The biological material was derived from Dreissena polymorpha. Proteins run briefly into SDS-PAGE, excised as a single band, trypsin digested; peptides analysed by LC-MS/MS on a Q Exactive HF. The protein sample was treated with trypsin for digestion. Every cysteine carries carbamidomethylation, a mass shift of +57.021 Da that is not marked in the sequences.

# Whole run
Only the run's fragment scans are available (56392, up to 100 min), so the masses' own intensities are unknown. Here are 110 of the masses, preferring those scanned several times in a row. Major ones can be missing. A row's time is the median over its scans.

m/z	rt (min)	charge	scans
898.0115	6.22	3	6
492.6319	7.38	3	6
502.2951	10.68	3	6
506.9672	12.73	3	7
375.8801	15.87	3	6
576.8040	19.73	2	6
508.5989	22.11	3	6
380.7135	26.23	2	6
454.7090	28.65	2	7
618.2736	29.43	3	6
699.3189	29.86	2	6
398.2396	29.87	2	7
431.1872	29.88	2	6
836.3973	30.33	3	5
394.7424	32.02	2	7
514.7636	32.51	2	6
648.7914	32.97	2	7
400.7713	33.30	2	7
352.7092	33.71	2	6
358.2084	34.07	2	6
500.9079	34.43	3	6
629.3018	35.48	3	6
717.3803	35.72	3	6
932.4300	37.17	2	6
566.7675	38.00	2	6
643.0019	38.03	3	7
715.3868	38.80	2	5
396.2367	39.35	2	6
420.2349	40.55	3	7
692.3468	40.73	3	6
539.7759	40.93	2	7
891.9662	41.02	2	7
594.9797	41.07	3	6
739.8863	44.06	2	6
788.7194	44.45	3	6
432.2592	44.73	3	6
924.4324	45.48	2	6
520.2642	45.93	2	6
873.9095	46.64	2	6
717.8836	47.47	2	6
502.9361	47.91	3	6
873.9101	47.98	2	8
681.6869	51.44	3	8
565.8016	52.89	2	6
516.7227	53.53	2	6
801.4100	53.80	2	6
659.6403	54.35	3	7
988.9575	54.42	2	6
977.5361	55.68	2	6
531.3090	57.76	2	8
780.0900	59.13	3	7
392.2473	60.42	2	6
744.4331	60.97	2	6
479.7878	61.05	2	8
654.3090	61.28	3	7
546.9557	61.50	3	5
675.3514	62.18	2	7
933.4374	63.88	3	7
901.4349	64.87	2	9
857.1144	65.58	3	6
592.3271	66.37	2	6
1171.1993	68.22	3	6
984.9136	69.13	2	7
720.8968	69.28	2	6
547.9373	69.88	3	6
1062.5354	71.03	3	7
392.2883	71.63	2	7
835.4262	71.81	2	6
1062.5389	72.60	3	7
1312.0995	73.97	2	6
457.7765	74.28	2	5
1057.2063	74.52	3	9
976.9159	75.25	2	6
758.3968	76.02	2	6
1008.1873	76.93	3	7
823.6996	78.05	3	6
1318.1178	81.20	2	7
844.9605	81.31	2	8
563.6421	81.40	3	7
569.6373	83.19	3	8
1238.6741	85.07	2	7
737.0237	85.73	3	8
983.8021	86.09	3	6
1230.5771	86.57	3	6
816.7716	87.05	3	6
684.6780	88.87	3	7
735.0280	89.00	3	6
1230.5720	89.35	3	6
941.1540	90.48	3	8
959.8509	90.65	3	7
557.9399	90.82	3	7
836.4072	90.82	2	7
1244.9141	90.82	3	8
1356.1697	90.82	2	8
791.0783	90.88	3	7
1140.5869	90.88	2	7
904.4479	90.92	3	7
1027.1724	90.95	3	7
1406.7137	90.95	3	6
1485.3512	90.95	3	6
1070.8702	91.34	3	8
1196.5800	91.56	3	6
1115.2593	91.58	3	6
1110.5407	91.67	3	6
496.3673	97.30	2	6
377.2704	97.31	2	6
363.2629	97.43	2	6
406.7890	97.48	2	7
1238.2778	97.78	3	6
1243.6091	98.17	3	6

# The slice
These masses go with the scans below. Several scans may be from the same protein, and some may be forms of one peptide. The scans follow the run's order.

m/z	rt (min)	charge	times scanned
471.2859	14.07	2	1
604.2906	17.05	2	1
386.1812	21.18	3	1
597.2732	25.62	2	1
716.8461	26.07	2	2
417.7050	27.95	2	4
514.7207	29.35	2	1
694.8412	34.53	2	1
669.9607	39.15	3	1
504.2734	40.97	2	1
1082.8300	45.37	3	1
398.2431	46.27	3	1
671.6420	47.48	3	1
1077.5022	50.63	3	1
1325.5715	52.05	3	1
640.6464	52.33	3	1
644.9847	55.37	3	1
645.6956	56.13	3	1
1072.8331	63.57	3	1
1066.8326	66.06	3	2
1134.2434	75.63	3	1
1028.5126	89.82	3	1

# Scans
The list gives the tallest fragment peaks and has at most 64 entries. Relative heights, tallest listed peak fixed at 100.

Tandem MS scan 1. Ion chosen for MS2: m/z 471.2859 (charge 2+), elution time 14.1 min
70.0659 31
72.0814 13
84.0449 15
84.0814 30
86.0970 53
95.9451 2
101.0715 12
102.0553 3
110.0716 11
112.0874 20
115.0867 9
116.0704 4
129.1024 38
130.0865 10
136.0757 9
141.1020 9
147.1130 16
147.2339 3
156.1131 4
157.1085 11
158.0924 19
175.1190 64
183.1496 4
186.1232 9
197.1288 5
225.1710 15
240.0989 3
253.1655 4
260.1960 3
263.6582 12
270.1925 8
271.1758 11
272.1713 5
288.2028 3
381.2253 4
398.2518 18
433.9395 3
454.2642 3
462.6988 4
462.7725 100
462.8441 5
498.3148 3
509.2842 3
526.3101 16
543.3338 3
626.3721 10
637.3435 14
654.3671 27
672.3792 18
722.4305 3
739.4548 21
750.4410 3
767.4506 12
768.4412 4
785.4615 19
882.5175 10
Fragment matches:
y1: 175.1190
y2: 288.2028
y5: 672.3792
y6: 785.4615
b2: 270.1925
b3: 398.2518
b4: 526.3101
b4 2+: 263.6582
b5: 654.3671
b6: 767.4506
y1-H2O: 157.1085
y1-NH3: 158.0924
y2-NH3: 271.1758
y6-NH3: 768.4412
b2-NH3: 253.1655
b3-NH3: 381.2253
b4-NH3: 509.2842
b5-NH3: 637.3435
a4: 498.3148
a5: 626.3721
a6: 739.4548
p-NH3 2+: 462.7725
imm Q-NH3: 84.0449
imm L/I: 86.0970
imm Q: 101.0715
imm R-NH3: 112.0874
Putative IDs: {"RLQQQLR": "99%"}
Protein: FERM domain-containing protein (DPMN_055454, A0A9D4CQT9)

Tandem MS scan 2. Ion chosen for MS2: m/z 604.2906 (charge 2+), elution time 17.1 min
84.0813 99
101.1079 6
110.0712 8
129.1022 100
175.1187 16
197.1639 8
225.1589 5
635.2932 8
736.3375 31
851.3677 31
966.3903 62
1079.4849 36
Fragment matches:
y1: 175.1187
y5: 635.2932
y6: 736.3375
y7: 851.3677
y8: 966.3903
y9: 1079.4849
b2-NH3: 225.1589
a1: 101.1079
imm K-NH3: 84.0813
Putative IDs: {"KLDDTTNNMR": "99%"}
Protein: Dynein associated protein domain-containing protein (DPMN_098472, A0A9D4LER7)

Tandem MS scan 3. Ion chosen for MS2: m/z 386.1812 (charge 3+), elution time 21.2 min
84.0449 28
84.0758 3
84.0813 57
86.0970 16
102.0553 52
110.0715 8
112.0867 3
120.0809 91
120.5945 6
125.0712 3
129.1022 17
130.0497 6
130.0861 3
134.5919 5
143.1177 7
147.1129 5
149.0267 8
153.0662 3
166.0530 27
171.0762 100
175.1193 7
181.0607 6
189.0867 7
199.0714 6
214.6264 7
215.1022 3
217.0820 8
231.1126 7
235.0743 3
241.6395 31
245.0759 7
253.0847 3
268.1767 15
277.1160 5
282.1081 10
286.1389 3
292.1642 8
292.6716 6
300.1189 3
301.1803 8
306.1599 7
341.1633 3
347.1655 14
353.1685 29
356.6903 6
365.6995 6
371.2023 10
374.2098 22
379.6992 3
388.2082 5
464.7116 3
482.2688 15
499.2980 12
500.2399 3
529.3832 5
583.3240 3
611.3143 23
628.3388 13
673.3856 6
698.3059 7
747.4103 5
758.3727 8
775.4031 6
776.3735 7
Fragment matches:
y1: 166.0530
y2: 253.0847
b4: 499.2980
b5: 628.3388
b6: 775.4031
b6 2+: 388.2082
y2-CH4SO: 189.0867
y2-H2O: 235.0743
b2-NH3: 268.1767
b2-NH3 2+: 134.5919
b4-NH3: 482.2688
b4-NH3 2+: 241.6395
b5-NH3: 611.3143
b5-NH3 2+: 306.1599
a6: 747.4103
internal RVD: 371.2023
imm E-H2O: 84.0449
imm K-NH3: 84.0813
imm E: 102.0553
imm R-NH3: 112.0867
imm F: 120.0809
Putative IDs: {"KRVDEFESM[Oxidation]": "99%"}
Protein: FERM domain-containing protein (DPMN_055454, A0A9D4CQT9)

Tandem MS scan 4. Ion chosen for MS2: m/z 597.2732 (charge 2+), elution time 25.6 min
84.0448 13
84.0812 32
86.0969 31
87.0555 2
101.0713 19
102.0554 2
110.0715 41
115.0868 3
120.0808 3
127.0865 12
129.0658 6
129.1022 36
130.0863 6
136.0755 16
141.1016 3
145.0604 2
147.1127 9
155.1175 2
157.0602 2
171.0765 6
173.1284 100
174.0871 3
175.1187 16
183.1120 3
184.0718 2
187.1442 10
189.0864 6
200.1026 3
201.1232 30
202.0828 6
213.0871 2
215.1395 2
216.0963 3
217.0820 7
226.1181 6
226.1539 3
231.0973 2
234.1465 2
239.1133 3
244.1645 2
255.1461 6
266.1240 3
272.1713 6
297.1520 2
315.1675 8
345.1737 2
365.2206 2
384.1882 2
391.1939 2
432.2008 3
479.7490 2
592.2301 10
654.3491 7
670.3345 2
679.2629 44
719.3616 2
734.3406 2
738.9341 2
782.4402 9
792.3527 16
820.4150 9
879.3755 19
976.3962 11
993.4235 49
Fragment matches:
y1: 175.1187
y2: 272.1713
y3: 432.2008
y4: 592.2301
y5: 679.2629
y6: 792.3527
y7: 879.3755
y8: 993.4235
b2: 201.1232
b3: 315.1675
y2-NH3: 255.1461
y8-NH3: 976.3962
b2-H2O: 183.1120
b3-H2O: 297.1520
b4-H2O: 384.1882
a2: 173.1284
internal NS-CO: 174.0871
internal NS-H2O: 184.0718
internal NS: 202.0828
imm L/I: 86.0969
imm N: 87.0555
Putative IDs: {"TVNSLSCCPR": "99%"}
Protein: Dynein associated protein domain-containing protein (DPMN_098472, A0A9D4LER7)

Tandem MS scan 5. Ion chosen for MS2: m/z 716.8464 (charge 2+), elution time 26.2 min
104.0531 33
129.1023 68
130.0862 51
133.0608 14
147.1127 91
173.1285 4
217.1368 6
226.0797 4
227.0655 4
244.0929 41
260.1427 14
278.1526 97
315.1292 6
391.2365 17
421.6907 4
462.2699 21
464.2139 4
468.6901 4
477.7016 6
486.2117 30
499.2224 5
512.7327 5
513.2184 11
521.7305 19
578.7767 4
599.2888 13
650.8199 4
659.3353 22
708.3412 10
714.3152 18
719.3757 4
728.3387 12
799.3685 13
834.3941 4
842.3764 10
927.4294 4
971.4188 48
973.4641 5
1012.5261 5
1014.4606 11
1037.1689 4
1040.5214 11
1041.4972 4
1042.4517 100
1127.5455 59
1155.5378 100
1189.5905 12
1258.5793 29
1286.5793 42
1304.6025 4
Fragment matches:
y1: 147.1127
y2: 278.1526
y3: 391.2365
y4: 462.2699
y6: 719.3757
y7: 834.3941
y10: 1189.5905
y11 2+: 659.3353
b2: 244.0929
b3: 315.1292
b5: 599.2888
b6: 714.3152
b7: 842.3764
b7 2+: 421.6907
b8: 971.4188
b8 2+: 486.2117
b9: 1042.4517
b9 2+: 521.7305
b10: 1155.5378
b11: 1286.5793
y1-H2O: 129.1023
y1-NH3: 130.0862
y2-H2O: 260.1427
y11-NH3 2+: 650.8199
b2-H2O: 226.0797
b2-NH3: 227.0655
b8-NH3 2+: 477.7016
b9-NH3 2+: 513.2184
a9: 1014.4606
a10: 1127.5455
a11: 1258.5793
imm M: 104.0531
Putative IDs: {"DQAQRDQEALMK": "99%"}
Protein: FERM domain-containing protein (DPMN_055454, A0A9D4CQT9)

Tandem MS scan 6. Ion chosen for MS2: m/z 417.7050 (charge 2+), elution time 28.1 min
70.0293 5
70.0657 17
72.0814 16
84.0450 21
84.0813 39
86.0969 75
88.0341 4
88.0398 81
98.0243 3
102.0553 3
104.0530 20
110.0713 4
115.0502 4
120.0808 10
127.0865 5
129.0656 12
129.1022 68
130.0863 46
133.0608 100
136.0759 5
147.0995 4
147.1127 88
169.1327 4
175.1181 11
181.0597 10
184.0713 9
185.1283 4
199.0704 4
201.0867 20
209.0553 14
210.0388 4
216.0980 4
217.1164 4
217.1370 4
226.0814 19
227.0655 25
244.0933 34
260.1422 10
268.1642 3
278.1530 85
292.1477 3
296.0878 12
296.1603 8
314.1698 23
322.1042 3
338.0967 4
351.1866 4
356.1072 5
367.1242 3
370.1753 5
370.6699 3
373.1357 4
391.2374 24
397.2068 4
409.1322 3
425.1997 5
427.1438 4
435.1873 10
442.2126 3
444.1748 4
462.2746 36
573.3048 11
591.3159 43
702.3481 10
Compared with scan 5, the neutral mass is about 598.28 Da lighter. Recurring here: scan 5's b2, y1, y2, y3 and y4. Shifted by that mass: that scan's b8 to 373.1357 (b3 here), b9 to 444.1748 (b4 here), y10 to 591.3159 (y5 here).
Fragment matches:
y1: 147.1127
y2: 278.1530
y3: 391.2374
y4: 462.2746
y5: 591.3159
y5 2+: 296.1603
b2: 244.0933
b3: 373.1357
b4: 444.1748
y1-H2O: 129.1022
y1-NH3: 130.0863
y2-H2O: 260.1422
y5-H2O: 573.3048
y6-NH3: 702.3481
y6-H2O 2+: 351.1866
b2-H2O: 226.0814
b2-NH3: 227.0655
b3-NH3: 356.1072
b4-NH3: 427.1438
a1: 88.0398
a2: 216.0980
internal AL: 185.1283
internal EA: 201.0867
internal EAL: 314.1698
imm E-H2O: 84.0450
imm K-NH3: 84.0813
imm L/I: 86.0969
imm E: 102.0553
imm M: 104.0530
Putative IDs: {"DQEALMK": "99%"}
Protein: FERM domain-containing protein (DPMN_055454, A0A9D4CQT9)

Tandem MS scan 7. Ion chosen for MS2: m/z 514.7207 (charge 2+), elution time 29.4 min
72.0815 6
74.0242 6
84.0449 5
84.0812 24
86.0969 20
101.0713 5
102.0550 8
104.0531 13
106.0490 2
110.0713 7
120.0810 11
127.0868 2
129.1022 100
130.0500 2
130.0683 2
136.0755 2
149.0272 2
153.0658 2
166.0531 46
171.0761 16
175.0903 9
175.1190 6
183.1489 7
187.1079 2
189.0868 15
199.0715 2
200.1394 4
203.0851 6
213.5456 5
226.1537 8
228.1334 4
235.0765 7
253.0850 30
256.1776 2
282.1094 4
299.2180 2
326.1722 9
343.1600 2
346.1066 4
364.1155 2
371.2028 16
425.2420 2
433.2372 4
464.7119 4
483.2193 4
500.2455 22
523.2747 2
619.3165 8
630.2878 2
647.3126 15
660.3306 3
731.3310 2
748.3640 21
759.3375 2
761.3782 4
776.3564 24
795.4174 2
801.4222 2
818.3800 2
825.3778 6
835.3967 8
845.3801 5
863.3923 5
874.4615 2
Compared with scan 3, the neutral mass is about 128.09 Da lighter. Shared peaks include scan 3's y1 and y2. Shifted by that mass: scan 3's b4 to 371.2028 (b3 here), b5 to 500.2455 (b4 here), b6 to 647.3126 (b5 here).
Fragment matches:
y1: 166.0531
y2: 253.0850
b2: 256.1776
b3: 371.2028
b4: 500.2455
b5: 647.3126
b6: 776.3564
b7: 863.3923
y2-CH4SO: 189.0868
y2-H2O: 235.0765
y3-H2O: 364.1155
b4-NH3: 483.2193
b5-NH3: 630.2878
b7-H2O: 845.3801
a5: 619.3165
a6: 748.3640
a7: 835.3967
imm V: 72.0815
imm E-H2O: 84.0449
imm E: 102.0550
imm M: 104.0531
imm F: 120.0810
Putative IDs: {"RVDEFESM[Oxidation]": "99%"}
Protein: FERM domain-containing protein (DPMN_055454, A0A9D4CQT9)

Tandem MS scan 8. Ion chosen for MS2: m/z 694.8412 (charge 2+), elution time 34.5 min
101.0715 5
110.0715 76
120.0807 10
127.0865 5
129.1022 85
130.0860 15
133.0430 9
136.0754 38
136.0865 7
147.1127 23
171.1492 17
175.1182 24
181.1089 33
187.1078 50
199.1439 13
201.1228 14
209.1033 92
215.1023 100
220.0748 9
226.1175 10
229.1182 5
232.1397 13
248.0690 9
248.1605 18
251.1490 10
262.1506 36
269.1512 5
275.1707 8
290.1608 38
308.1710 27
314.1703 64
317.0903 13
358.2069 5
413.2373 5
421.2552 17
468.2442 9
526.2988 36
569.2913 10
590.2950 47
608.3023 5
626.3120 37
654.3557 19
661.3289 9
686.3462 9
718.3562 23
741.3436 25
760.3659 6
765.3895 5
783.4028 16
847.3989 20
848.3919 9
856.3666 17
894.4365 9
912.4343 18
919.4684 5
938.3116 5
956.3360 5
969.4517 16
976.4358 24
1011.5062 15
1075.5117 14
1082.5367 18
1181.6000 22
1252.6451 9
Fragment matches:
y1: 147.1127
y3: 275.1707
y6: 590.2950
y7: 661.3289
y8: 718.3562
y9: 847.3989
y10: 976.4358
y11: 1075.5117
b2: 215.1023
b3: 314.1703
b4: 413.2373
y1-H2O: 129.1022
y1-NH3: 130.0860
y2-NH3: 201.1228
y4-CH4SO: 358.2069
y6-CH4SO: 526.2988
y8-CH4SO: 654.3557
y9-CH4SO: 783.4028
y10-CH4SO: 912.4343
y11-CH4SO: 1011.5062
a2: 187.1078
internal GAP: 226.1175
Putative IDs: {"DVVVEEGAPAM[Oxidation]GAK": "99%"}
Protein: proline--tRNA ligase (DPMN_099582, A0A9D4LEA6)

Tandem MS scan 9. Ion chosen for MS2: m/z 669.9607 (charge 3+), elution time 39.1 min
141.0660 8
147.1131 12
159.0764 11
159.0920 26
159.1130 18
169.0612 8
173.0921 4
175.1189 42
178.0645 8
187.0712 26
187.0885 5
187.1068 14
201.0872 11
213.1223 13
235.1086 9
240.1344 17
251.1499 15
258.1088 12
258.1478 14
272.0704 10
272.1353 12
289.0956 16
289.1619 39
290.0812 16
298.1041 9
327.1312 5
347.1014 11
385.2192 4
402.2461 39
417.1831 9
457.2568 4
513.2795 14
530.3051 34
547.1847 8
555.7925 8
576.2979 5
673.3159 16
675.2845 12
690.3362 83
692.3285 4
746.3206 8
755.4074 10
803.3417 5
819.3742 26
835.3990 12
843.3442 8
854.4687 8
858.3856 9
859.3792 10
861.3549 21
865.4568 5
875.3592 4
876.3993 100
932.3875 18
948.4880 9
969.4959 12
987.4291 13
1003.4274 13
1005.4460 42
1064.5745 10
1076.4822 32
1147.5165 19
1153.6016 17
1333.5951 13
Fragment matches:
y1: 175.1189
y2: 289.1619
y3: 402.2461
y4: 530.3051
y5: 690.3362
y6: 819.3742
y7: 876.3993
y8: 1005.4460
y9: 1076.4822
y10: 1147.5165
y11: 1333.5951
b2: 201.0872
b3: 258.1088
b5: 547.1847
b7: 861.3549
b8: 932.3875
b9: 1003.4274
y2-NH3: 272.1353
y3-NH3: 385.2192
y4-NH3: 513.2795
y7-H2O: 858.3856
y7-NH3: 859.3792
y8-H2O: 987.4291
b7-H2O: 843.3442
a2: 173.0921
internal EG-CO: 159.0764
internal EG-H2O: 169.0612
internal EG: 187.0712
internal CE-H2O: 272.0704
internal CQ: 289.0956
internal CE: 290.0812
internal EGC: 347.1014
internal KWAA: 457.2568
imm W: 159.0920
Putative IDs: {"AEGCEKWAAEGECQINR": "75%", "another sequence or form": "25%"}

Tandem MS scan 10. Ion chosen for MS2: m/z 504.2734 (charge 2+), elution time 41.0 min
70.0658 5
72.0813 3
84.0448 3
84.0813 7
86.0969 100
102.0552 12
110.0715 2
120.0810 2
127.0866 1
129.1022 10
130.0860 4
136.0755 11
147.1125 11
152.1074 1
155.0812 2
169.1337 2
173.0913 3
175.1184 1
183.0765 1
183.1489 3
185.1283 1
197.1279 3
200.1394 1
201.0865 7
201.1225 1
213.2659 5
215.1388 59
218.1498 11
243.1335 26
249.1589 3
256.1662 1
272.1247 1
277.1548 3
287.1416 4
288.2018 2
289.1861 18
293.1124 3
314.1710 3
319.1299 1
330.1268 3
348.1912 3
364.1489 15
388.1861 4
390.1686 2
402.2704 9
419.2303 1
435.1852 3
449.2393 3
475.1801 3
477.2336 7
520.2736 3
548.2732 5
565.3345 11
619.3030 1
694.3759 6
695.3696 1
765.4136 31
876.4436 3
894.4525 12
Fragment matches:
y1: 147.1125
y2: 218.1498
y3: 289.1861
y4: 402.2704
y5: 565.3345
y6: 694.3759
y7: 765.4136
y8: 894.4525
b2: 243.1335
b3: 314.1710
y1-H2O: 129.1022
y1-NH3: 130.0860
y2-H2O: 200.1394
y2-NH3: 201.1225
y8-H2O: 876.4436
a2: 215.1388
internal EA-CO: 173.0913
internal EA-H2O: 183.0765
internal LA: 185.1283
internal EA: 201.0865
internal YL-CO: 249.1589
internal LAA: 256.1662
internal YL: 277.1548
internal EY: 293.1124
internal EAE: 330.1268
internal YLA: 348.1912
internal AEY: 364.1489
internal YLAA: 419.2303
internal AEYL: 477.2336
imm E-H2O: 84.0448
imm K-NH3: 84.0813
imm L/I: 86.0969
imm E: 102.0552
imm Y: 136.0755
Putative IDs: {"LEAEYLAAK": "99%"}
Protein: FERM domain-containing protein (DPMN_055454, A0A9D4CQT9)

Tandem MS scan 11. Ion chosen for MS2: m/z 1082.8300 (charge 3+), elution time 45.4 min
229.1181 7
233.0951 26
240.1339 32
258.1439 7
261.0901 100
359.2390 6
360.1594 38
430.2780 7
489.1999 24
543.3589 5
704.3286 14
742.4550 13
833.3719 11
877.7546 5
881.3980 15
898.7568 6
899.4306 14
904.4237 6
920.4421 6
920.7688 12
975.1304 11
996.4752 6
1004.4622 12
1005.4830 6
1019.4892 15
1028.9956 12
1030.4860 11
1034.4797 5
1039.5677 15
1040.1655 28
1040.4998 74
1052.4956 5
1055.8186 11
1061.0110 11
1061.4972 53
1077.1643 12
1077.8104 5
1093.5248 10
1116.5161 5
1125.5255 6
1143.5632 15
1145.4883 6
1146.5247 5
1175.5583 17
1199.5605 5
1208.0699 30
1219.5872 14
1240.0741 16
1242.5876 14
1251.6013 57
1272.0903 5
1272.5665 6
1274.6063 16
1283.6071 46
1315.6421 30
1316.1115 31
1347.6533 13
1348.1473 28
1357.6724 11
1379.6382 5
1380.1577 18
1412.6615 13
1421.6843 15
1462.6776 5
Fragment matches:
y3: 359.2390
y4: 430.2780
y5: 543.3589
y7: 742.4550
y22 2+: 1272.0903
y24 2+: 1379.6382
b2: 261.0901
b3: 360.1594
b4: 489.1999
b6: 704.3286
b7: 833.3719
b10: 1175.5583
b15 2+: 881.3980
y13-CH4SO: 1421.6843
y22-CH4SO 2+: 1240.0741
a2: 233.0951
p-CH4SO 3+: 1061.4972
Putative IDs: {"MEVEKSETQLAERDDMM[Dioxidation]SSM[Oxidation]QAQLALAR": "15%", "MEVEKSETQLAERDDM[Dioxidation]MSSM[Oxidation]QAQLALAR": "10%", "MEVEKSETQLAERDDM[Dioxidation]M[Oxidation]SSMQAQLALAR": "10%", "another sequence or form": "65%"}
Protein: FERM domain-containing protein (DPMN_055454, A0A9D4CQT9), if the peptide is right

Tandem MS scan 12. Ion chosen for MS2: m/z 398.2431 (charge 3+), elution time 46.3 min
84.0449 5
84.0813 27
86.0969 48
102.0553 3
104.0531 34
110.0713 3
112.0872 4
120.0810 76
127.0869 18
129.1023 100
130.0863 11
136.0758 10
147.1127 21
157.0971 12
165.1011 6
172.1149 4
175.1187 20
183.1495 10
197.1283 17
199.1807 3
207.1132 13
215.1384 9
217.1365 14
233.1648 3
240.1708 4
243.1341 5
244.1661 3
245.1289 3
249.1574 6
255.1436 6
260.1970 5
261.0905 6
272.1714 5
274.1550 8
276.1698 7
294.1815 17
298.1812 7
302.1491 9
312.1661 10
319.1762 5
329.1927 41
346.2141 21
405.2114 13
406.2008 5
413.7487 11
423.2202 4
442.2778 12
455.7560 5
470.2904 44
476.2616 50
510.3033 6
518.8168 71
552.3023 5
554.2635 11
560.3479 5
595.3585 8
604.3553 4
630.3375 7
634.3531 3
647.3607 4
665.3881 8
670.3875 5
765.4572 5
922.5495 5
Fragment matches:
y1: 175.1187
y2: 272.1714
y3: 329.1927
y3 2+: 165.1011
y4: 442.2778
y6: 670.3875
y7 2+: 413.7487
y8 2+: 470.2904
y9 2+: 518.8168
y9 3+: 346.2141
b2: 157.0971
y2-NH3: 255.1436
y3-NH3: 312.1661
y8-NH3: 922.5495
y9-NH3 2+: 510.3033
a2: 129.1023
internal VP: 197.1283
internal EL-CO: 215.1384
internal EL: 243.1341
internal PLRVE: 595.3585
imm E-H2O: 84.0449
imm L/I: 86.0969
imm E: 102.0553
imm R-NH3: 112.0872
Putative IDs: {"GVPLRVELGPR": "99%"}
Protein: proline--tRNA ligase (DPMN_099582, A0A9D4LEA6)

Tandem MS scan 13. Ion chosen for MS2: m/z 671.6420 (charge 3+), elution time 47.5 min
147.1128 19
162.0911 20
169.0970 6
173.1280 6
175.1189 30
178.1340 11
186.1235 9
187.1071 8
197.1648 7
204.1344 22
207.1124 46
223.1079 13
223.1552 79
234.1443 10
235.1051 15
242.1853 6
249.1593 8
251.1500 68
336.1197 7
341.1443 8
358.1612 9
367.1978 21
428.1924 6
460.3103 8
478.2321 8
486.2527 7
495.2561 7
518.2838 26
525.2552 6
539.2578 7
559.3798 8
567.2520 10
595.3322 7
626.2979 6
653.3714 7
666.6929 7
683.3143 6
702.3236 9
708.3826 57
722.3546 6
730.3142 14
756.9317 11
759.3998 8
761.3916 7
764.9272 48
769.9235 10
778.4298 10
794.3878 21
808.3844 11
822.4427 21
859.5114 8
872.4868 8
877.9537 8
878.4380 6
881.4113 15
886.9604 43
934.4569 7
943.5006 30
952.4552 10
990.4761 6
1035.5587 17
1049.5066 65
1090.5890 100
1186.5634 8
Fragment matches:
y1: 147.1128
y2: 204.1344
y3: 367.1978
y4: 495.2561
y5: 626.2979
y7: 794.3878
y8: 881.4113
y9: 952.4552
y10: 1049.5066
y10 2+: 525.2552
y11: 1186.5634
y14 2+: 722.3546
y16 2+: 808.3844
y16 3+: 539.2578
b2: 235.1051
y2-H2O: 186.1235
y2-NH3: 187.1071
y4-NH3: 478.2321
a2: 207.1124
internal YGD: 336.1197
Putative IDs: {"FSYGDASVHPASPAMQYGK": "99%"}
Protein: Uncharacterized protein (DPMN_131864, A0A9D4JBJ7)

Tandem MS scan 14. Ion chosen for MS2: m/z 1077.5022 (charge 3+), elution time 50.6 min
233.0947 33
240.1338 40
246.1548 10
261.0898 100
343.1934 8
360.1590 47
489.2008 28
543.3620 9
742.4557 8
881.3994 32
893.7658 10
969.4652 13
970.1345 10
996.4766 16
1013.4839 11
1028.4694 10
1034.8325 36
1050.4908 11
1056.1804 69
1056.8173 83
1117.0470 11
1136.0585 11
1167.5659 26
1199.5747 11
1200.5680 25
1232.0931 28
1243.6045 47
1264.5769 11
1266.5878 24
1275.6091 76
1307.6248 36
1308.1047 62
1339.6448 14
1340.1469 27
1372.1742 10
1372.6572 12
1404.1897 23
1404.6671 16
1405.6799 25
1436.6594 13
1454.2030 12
Fragment matches:
y2: 246.1548
y5: 543.3620
y7: 742.4557
y18 2+: 1028.4694
y21 2+: 1199.5747
b2: 261.0898
b3: 360.1590
b4: 489.2008
b15 2+: 881.3994
y21-CH4SO 2+: 1167.5659
a2: 233.0947
Putative IDs: {"MEVEKSETQLAERDDMM[Oxidation]SSM[Oxidation]QAQLALAR": "40%", "MEVEKSETQLAERDDM[Oxidation]MSSM[Oxidation]QAQLALAR": "25%", "MEVEKSETQLAERDDM[Oxidation]M[Oxidation]SSMQAQLALAR": "20%"}
Protein: FERM domain-containing protein (DPMN_055454, A0A9D4CQT9)

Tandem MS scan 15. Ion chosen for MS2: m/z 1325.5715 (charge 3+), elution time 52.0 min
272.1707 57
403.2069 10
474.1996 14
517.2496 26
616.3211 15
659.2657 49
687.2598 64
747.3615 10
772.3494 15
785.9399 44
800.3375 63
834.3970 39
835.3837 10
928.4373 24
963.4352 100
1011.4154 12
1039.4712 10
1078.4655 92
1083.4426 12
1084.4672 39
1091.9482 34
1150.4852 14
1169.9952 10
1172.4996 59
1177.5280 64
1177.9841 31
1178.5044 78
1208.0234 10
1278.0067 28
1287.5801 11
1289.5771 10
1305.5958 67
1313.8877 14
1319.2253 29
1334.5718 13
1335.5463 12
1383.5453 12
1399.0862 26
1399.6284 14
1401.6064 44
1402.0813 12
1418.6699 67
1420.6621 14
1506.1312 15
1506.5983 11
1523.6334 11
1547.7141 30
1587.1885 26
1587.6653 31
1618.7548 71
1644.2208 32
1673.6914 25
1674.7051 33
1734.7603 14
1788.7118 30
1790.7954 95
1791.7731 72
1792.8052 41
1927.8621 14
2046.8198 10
Fragment matches:
y2: 272.1707
y3: 403.2069
y4: 517.2496
y5: 616.3211
y6: 747.3615
y7: 834.3970
y8: 963.4352
y9: 1078.4655
y10: 1177.5280
y11: 1305.5958
y12: 1418.6699
y13: 1547.7141
y14: 1618.7548
y16: 1790.7954
y17: 1927.8621
y20 2+: 1150.4852
y21 2+: 1208.0234
y27 2+: 1587.1885
b6: 687.2598
b7: 800.3375
b8: 928.4373
b10: 1172.4996
b14: 1673.6914
b15: 1788.7118
b18 2+: 1091.9482
b20 2+: 1177.9841
b22 2+: 1278.0067
b23 2+: 1334.5718
y11-H2O: 1287.5801
y19-NH3 2+: 1084.4672
b9-H2O: 1039.4712
b18-NH3 2+: 1083.4426
a6: 659.2657
a7: 772.3494
p-NH3 3+: 1319.2253
b14 isotope: 1674.7051
Putative IDs: {"AMESMHLKEDKEEDDQEHGDAELQVDESMVNMPR picked at isotope +2": "98%"}
Protein: FERM domain-containing protein (DPMN_055454, A0A9D4CQT9)

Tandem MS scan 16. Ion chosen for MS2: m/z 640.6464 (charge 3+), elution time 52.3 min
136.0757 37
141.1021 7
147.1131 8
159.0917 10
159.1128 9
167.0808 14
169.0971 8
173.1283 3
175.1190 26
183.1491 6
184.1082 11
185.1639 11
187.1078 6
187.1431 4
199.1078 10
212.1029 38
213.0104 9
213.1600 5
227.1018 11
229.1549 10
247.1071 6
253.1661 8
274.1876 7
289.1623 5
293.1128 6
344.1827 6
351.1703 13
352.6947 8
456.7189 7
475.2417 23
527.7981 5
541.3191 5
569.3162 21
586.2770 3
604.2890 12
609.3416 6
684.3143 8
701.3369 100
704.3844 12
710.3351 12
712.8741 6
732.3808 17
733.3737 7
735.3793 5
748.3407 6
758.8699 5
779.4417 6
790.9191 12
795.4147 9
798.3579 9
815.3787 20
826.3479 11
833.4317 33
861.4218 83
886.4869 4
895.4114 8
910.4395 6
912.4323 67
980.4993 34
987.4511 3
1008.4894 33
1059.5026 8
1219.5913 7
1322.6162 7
Fragment matches:
y1: 175.1190
y2: 289.1623
y3: 475.2417
y4: 604.2890
y5: 701.3369
y5 2+: 351.1703
y6: 815.3787
y7: 912.4323
y7 2+: 456.7189
y8: 1059.5026
b5: 569.3162
b6: 732.3808
b7: 861.4218
b8: 1008.4894
b10: 1219.5913
y4-H2O: 586.2770
y5-NH3: 684.3143
y6-NH3: 798.3579
y7-NH3: 895.4114
b2-NH3: 253.1661
b3-NH3 2+: 184.1082
a5: 541.3191
a6: 704.3844
a7: 833.4317
a8: 980.4993
internal PE-CO: 199.1078
internal PN: 212.1029
internal PE: 227.1018
internal YE: 293.1128
imm Y: 136.0757
imm W: 159.0917
Putative IDs: {"IRNGQYEFPNPEWNR": "99%"}
Protein: non-specific serine/threonine protein kinase (DPMN_005434, A0A9D4MQ90)

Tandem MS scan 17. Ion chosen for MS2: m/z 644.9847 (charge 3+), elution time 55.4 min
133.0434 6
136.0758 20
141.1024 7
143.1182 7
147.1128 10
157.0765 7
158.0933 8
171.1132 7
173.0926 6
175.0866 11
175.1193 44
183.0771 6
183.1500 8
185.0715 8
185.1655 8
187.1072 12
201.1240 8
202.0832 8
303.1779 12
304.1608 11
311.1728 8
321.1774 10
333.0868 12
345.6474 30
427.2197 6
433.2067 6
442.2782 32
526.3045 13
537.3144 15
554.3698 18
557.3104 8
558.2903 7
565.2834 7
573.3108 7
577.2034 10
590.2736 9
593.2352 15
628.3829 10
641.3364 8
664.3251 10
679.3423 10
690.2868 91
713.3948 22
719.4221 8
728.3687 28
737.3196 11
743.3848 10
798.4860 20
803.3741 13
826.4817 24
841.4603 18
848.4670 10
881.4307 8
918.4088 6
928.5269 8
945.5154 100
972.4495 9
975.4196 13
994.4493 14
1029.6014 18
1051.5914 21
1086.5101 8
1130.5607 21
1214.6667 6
Fragment matches:
y1: 175.1193
y2: 304.1608
y3: 433.2067
y4: 593.2352
y5: 690.2868
y5 2+: 345.6474
y6: 803.3741
y7: 918.4088
y8: 975.4196
b5: 554.3698
b7: 798.4860
b10: 1130.5607
y1-NH3: 158.0933
internal CGD: 333.0868
internal PFCGD: 577.2034
imm C(cam): 133.0434
Putative IDs: {"KLIQAPFCGDIPCEER": "99%"}
Protein: proline--tRNA ligase (DPMN_099582, A0A9D4LEA6)

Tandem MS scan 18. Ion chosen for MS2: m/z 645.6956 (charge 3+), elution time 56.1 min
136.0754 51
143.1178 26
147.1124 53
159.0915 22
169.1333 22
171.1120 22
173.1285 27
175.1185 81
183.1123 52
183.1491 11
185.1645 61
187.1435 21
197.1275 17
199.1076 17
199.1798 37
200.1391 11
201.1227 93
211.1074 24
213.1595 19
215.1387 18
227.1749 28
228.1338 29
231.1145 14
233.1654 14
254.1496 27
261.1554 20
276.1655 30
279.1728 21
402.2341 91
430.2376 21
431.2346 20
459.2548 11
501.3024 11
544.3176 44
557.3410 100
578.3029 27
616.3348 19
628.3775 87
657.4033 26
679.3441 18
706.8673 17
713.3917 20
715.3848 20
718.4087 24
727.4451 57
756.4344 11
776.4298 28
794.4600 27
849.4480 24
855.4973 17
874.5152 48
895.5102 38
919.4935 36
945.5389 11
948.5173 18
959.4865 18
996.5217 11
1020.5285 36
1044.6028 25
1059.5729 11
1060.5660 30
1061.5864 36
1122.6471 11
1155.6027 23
Fragment matches:
y1: 175.1185
y4: 431.2346
y5: 544.3176
y6: 657.4033
y7: 794.4600
y8: 895.5102
Putative IDs: {"KTNELQVQVTHLLAANR": "90%"}
Protein: Dynein associated protein domain-containing protein (DPMN_098472, A0A9D4LER7)

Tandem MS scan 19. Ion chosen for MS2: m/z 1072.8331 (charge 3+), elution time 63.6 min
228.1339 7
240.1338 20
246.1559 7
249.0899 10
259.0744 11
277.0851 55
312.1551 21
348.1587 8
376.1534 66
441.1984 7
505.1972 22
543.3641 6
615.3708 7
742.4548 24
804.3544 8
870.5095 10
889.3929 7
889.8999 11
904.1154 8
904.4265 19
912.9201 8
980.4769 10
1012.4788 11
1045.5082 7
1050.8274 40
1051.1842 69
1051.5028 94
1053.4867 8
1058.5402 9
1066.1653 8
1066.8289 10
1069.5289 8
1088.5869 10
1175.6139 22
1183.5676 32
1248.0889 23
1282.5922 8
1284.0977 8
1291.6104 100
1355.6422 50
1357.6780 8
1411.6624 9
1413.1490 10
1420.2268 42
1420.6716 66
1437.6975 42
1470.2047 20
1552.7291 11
Fragment matches:
y2: 246.1559
y5: 543.3641
y7: 742.4548
y8: 870.5095
y10: 1088.5869
y11: 1175.6139
y13: 1437.6975
y14: 1552.7291
y18 2+: 1012.4788
y21 2+: 1183.5676
y22 2+: 1248.0889
y23 2+: 1291.6104
y24 2+: 1355.6422
b2: 277.0851
b3: 376.1534
b4: 505.1972
b15 2+: 889.3929
y13-NH3: 1420.6716
y23-H2O 2+: 1282.5922
y25-NH3 2+: 1411.6624
b2-H2O: 259.0744
b3-CH4SO: 312.1551
b4-CH4SO: 441.1984
a2: 249.0899
a3: 348.1587
p-CH4SO 3+: 1050.8274
p-H2O 3+: 1066.1653
b15 2+ isotope: 889.8999
Putative IDs: {"M[Oxidation]EVEKSETQLAERDDMMSSMQAQLALAR picked at isotope +2": "99%"}
Protein: FERM domain-containing protein (DPMN_055454, A0A9D4CQT9)

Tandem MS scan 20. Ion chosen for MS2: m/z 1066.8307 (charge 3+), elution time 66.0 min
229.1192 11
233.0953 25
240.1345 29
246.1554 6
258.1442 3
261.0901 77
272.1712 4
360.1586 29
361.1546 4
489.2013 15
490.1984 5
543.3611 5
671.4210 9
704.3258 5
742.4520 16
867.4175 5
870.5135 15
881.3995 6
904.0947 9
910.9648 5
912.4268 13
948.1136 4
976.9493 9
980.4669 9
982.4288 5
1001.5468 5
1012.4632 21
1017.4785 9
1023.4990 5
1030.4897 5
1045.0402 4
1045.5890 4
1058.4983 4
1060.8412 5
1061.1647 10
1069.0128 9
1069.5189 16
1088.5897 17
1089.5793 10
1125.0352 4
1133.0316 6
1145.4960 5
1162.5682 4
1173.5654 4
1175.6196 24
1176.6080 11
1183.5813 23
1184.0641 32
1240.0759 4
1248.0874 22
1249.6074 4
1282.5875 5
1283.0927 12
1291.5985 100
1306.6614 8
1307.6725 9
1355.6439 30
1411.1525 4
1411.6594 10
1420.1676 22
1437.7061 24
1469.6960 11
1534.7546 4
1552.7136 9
Fragment matches:
y2: 246.1554
y5: 543.3611
y6: 671.4210
y7: 742.4520
y8: 870.5135
y9: 1001.5468
y10: 1088.5897
y11: 1175.6196
y12: 1306.6614
y13: 1437.7061
y14: 1552.7136
y16 2+: 912.4268
y17 2+: 976.9493
y18 2+: 1012.4632
y19 2+: 1069.0128
y20 2+: 1133.0316
y22 2+: 1248.0874
y23 2+: 1291.5985
y24 2+: 1355.6439
y25 2+: 1420.1676
y26 2+: 1469.6960
b2: 261.0901
b3: 360.1586
b4: 489.2013
b6: 704.3258
b15 2+: 881.3995
y23-H2O 2+: 1282.5875
y23-NH3 2+: 1283.0927
y25-H2O 2+: 1411.1525
y25-NH3 2+: 1411.6594
a2: 233.0953
p-H2O 3+: 1060.8412
p-NH3 3+: 1061.1647
internal EV: 229.1192
internal EK-H2O: 240.1345
internal EK: 258.1442
y19 2+ isotope: 1069.5189
y12 isotope: 1307.6725
Putative IDs: {"MEVEKSETQLAERDDMMSSMQAQLALAR": "99%"}
Protein: FERM domain-containing protein (DPMN_055454, A0A9D4CQT9)

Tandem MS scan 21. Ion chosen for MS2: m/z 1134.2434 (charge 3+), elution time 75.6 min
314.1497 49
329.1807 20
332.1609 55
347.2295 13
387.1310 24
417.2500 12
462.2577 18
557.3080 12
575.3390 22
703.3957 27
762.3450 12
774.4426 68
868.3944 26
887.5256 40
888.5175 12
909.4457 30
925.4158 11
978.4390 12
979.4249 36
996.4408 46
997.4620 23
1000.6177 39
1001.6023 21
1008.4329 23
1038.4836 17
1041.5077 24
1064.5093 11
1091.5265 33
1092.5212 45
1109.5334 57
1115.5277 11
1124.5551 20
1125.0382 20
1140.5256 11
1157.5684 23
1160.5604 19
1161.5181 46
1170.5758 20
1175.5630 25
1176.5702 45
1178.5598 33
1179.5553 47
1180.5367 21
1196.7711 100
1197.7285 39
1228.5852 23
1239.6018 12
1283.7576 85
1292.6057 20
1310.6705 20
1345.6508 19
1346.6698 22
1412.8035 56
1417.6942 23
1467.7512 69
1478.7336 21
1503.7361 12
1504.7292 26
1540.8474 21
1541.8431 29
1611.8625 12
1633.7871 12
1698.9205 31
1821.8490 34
Fragment matches:
y3: 347.2295
y4: 462.2577
y5: 575.3390
y6: 703.3957
y7: 774.4426
y8: 887.5256
y9: 1000.6177
y12: 1283.7576
y13: 1412.8035
y14: 1540.8474
y16: 1698.9205
b10: 868.3944
b11: 925.4158
b12: 996.4408
b13: 1109.5334
b12-H2O: 978.4390
b12-NH3: 979.4249
b13-H2O: 1091.5265
b13-NH3: 1092.5212
b14-H2O: 1178.5598
b14-NH3: 1179.5553
internal GALS: 329.1807
y14 isotope: 1541.8431
Putative IDs: {"QAGHSAASSAGALSPSSSFSAQESPVLLAQIDSLK picked at isotope +1": "90%"}
Protein: Dynein associated protein domain-containing protein (DPMN_098472, A0A9D4LER7)

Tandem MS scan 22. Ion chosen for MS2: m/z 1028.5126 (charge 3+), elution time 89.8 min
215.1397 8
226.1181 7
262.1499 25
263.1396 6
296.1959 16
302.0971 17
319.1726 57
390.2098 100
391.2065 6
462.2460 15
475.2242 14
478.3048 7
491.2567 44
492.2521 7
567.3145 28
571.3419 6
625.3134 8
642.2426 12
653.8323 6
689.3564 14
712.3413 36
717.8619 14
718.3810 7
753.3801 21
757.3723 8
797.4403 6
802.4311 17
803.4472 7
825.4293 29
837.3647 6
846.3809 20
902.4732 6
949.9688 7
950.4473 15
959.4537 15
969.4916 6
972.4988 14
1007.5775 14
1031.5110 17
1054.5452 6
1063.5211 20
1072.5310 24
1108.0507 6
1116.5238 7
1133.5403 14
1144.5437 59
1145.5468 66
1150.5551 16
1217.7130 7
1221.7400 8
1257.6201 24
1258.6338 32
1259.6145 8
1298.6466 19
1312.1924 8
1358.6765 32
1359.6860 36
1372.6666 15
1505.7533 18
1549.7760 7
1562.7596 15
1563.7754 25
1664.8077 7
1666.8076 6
Fragment matches:
y4: 462.2460
y5: 625.3134
y6: 712.3413
y7: 825.4293
y8: 972.4988
y10: 1144.5437
y11: 1257.6201
y12: 1358.6765
y13: 1505.7533
y13 2+: 753.3801
y14: 1562.7596
b7: 837.3647
b8: 950.4473
b9: 1063.5211
b10: 1150.5551
y25-NH3 2+: 1359.6860
b10-NH3: 1133.5403
y10 isotope: 1145.5468
y11 isotope: 1258.6338
y14 isotope: 1563.7754
Putative IDs: {"ESEAYKEILSPTGLGFTIDGFISYMGVR picked at isotope +3": "99%"}
Protein: Band 7 domain-containing protein (DPMN_143066, A0A9D4JLC7)

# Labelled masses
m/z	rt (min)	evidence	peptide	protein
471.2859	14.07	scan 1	RLQQQLR	FERM domain-containing protein (A0A9D4CQT9)
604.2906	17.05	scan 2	KLDDTTNNMR	Dynein associated protein domain-containing protein (A0A9D4LER7)
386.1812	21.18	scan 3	KRVDEFESM[Oxidation]	FERM domain-containing protein (A0A9D4CQT9)
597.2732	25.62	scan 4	TVNSLSCCPR	Dynein associated protein domain-containing protein (A0A9D4LER7)
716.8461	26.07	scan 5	DQAQRDQEALMK	FERM domain-containing protein (A0A9D4CQT9)
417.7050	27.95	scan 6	DQEALMK	FERM domain-containing protein (A0A9D4CQT9)
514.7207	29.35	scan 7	RVDEFESM[Oxidation]	FERM domain-containing protein (A0A9D4CQT9)
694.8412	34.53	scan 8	DVVVEEGAPAM[Oxidation]GAK	proline--tRNA ligase (A0A9D4LEA6)
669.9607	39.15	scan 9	AEGCEKWAAEGECQINR (uncertain)	-
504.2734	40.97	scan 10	LEAEYLAAK	FERM domain-containing protein (A0A9D4CQT9)
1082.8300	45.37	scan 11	MEVEKSETQLAERDDMM[Dioxidation]SSM[Oxidation]QAQLALAR (only a guess)	FERM domain-containing protein (A0A9D4CQT9), if the peptide is right
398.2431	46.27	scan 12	GVPLRVELGPR	proline--tRNA ligase (A0A9D4LEA6)
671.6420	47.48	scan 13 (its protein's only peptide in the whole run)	FSYGDASVHPASPAMQYGK	Uncharacterized protein (A0A9D4JBJ7) (rests on one peptide)
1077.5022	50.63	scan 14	MEVEKSETQLAERDDMM[Oxidation]SSM[Oxidation]QAQLALAR (site uncertain)	FERM domain-containing protein (A0A9D4CQT9)
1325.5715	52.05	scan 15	AMESMHLKEDKEEDDQEHGDAELQVDESMVNMPR picked at isotope +2	FERM domain-containing protein (A0A9D4CQT9)
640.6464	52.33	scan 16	IRNGQYEFPNPEWNR	non-specific serine/threonine protein kinase (A0A9D4MQ90)
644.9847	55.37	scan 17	KLIQAPFCGDIPCEER	proline--tRNA ligase (A0A9D4LEA6)
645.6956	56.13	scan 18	KTNELQVQVTHLLAANR	Dynein associated protein domain-containing protein (A0A9D4LER7)
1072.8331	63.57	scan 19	M[Oxidation]EVEKSETQLAERDDMMSSMQAQLALAR picked at isotope +2	FERM domain-containing protein (A0A9D4CQT9)
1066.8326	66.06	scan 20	MEVEKSETQLAERDDMMSSMQAQLALAR	FERM domain-containing protein (A0A9D4CQT9)
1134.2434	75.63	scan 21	QAGHSAASSAGALSPSSSFSAQESPVLLAQIDSLK picked at isotope +1	Dynein associated protein domain-containing protein (A0A9D4LER7)
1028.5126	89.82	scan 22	ESEAYKEILSPTGLGFTIDGFISYMGVR picked at isotope +3	Band 7 domain-containing protein (A0A9D4JLC7)

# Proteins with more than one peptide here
- Scans 1, 3, 5, 6, 7, 10, 14, 15, 19 and 20: 8 peptides of FERM domain-containing protein (DPMN_055454, A0A9D4CQT9). These scans cover residues 410-492, 506-512 and 558-566 of its 566 residues. Scan 11 may belong here too.
- Scans 2, 4, 18 and 21: 4 peptides of Dynein associated protein domain-containing protein (DPMN_098472, A0A9D4LER7). These scans cover residues 370-379, 425-459, 531-540 and 577-593 of its 660 residues.
- Scans 8, 12 and 17: 3 peptides of proline--tRNA ligase (DPMN_099582, A0A9D4LEA6). These scans cover residues 39-49, 118-133 and 141-154 of its 191 residues.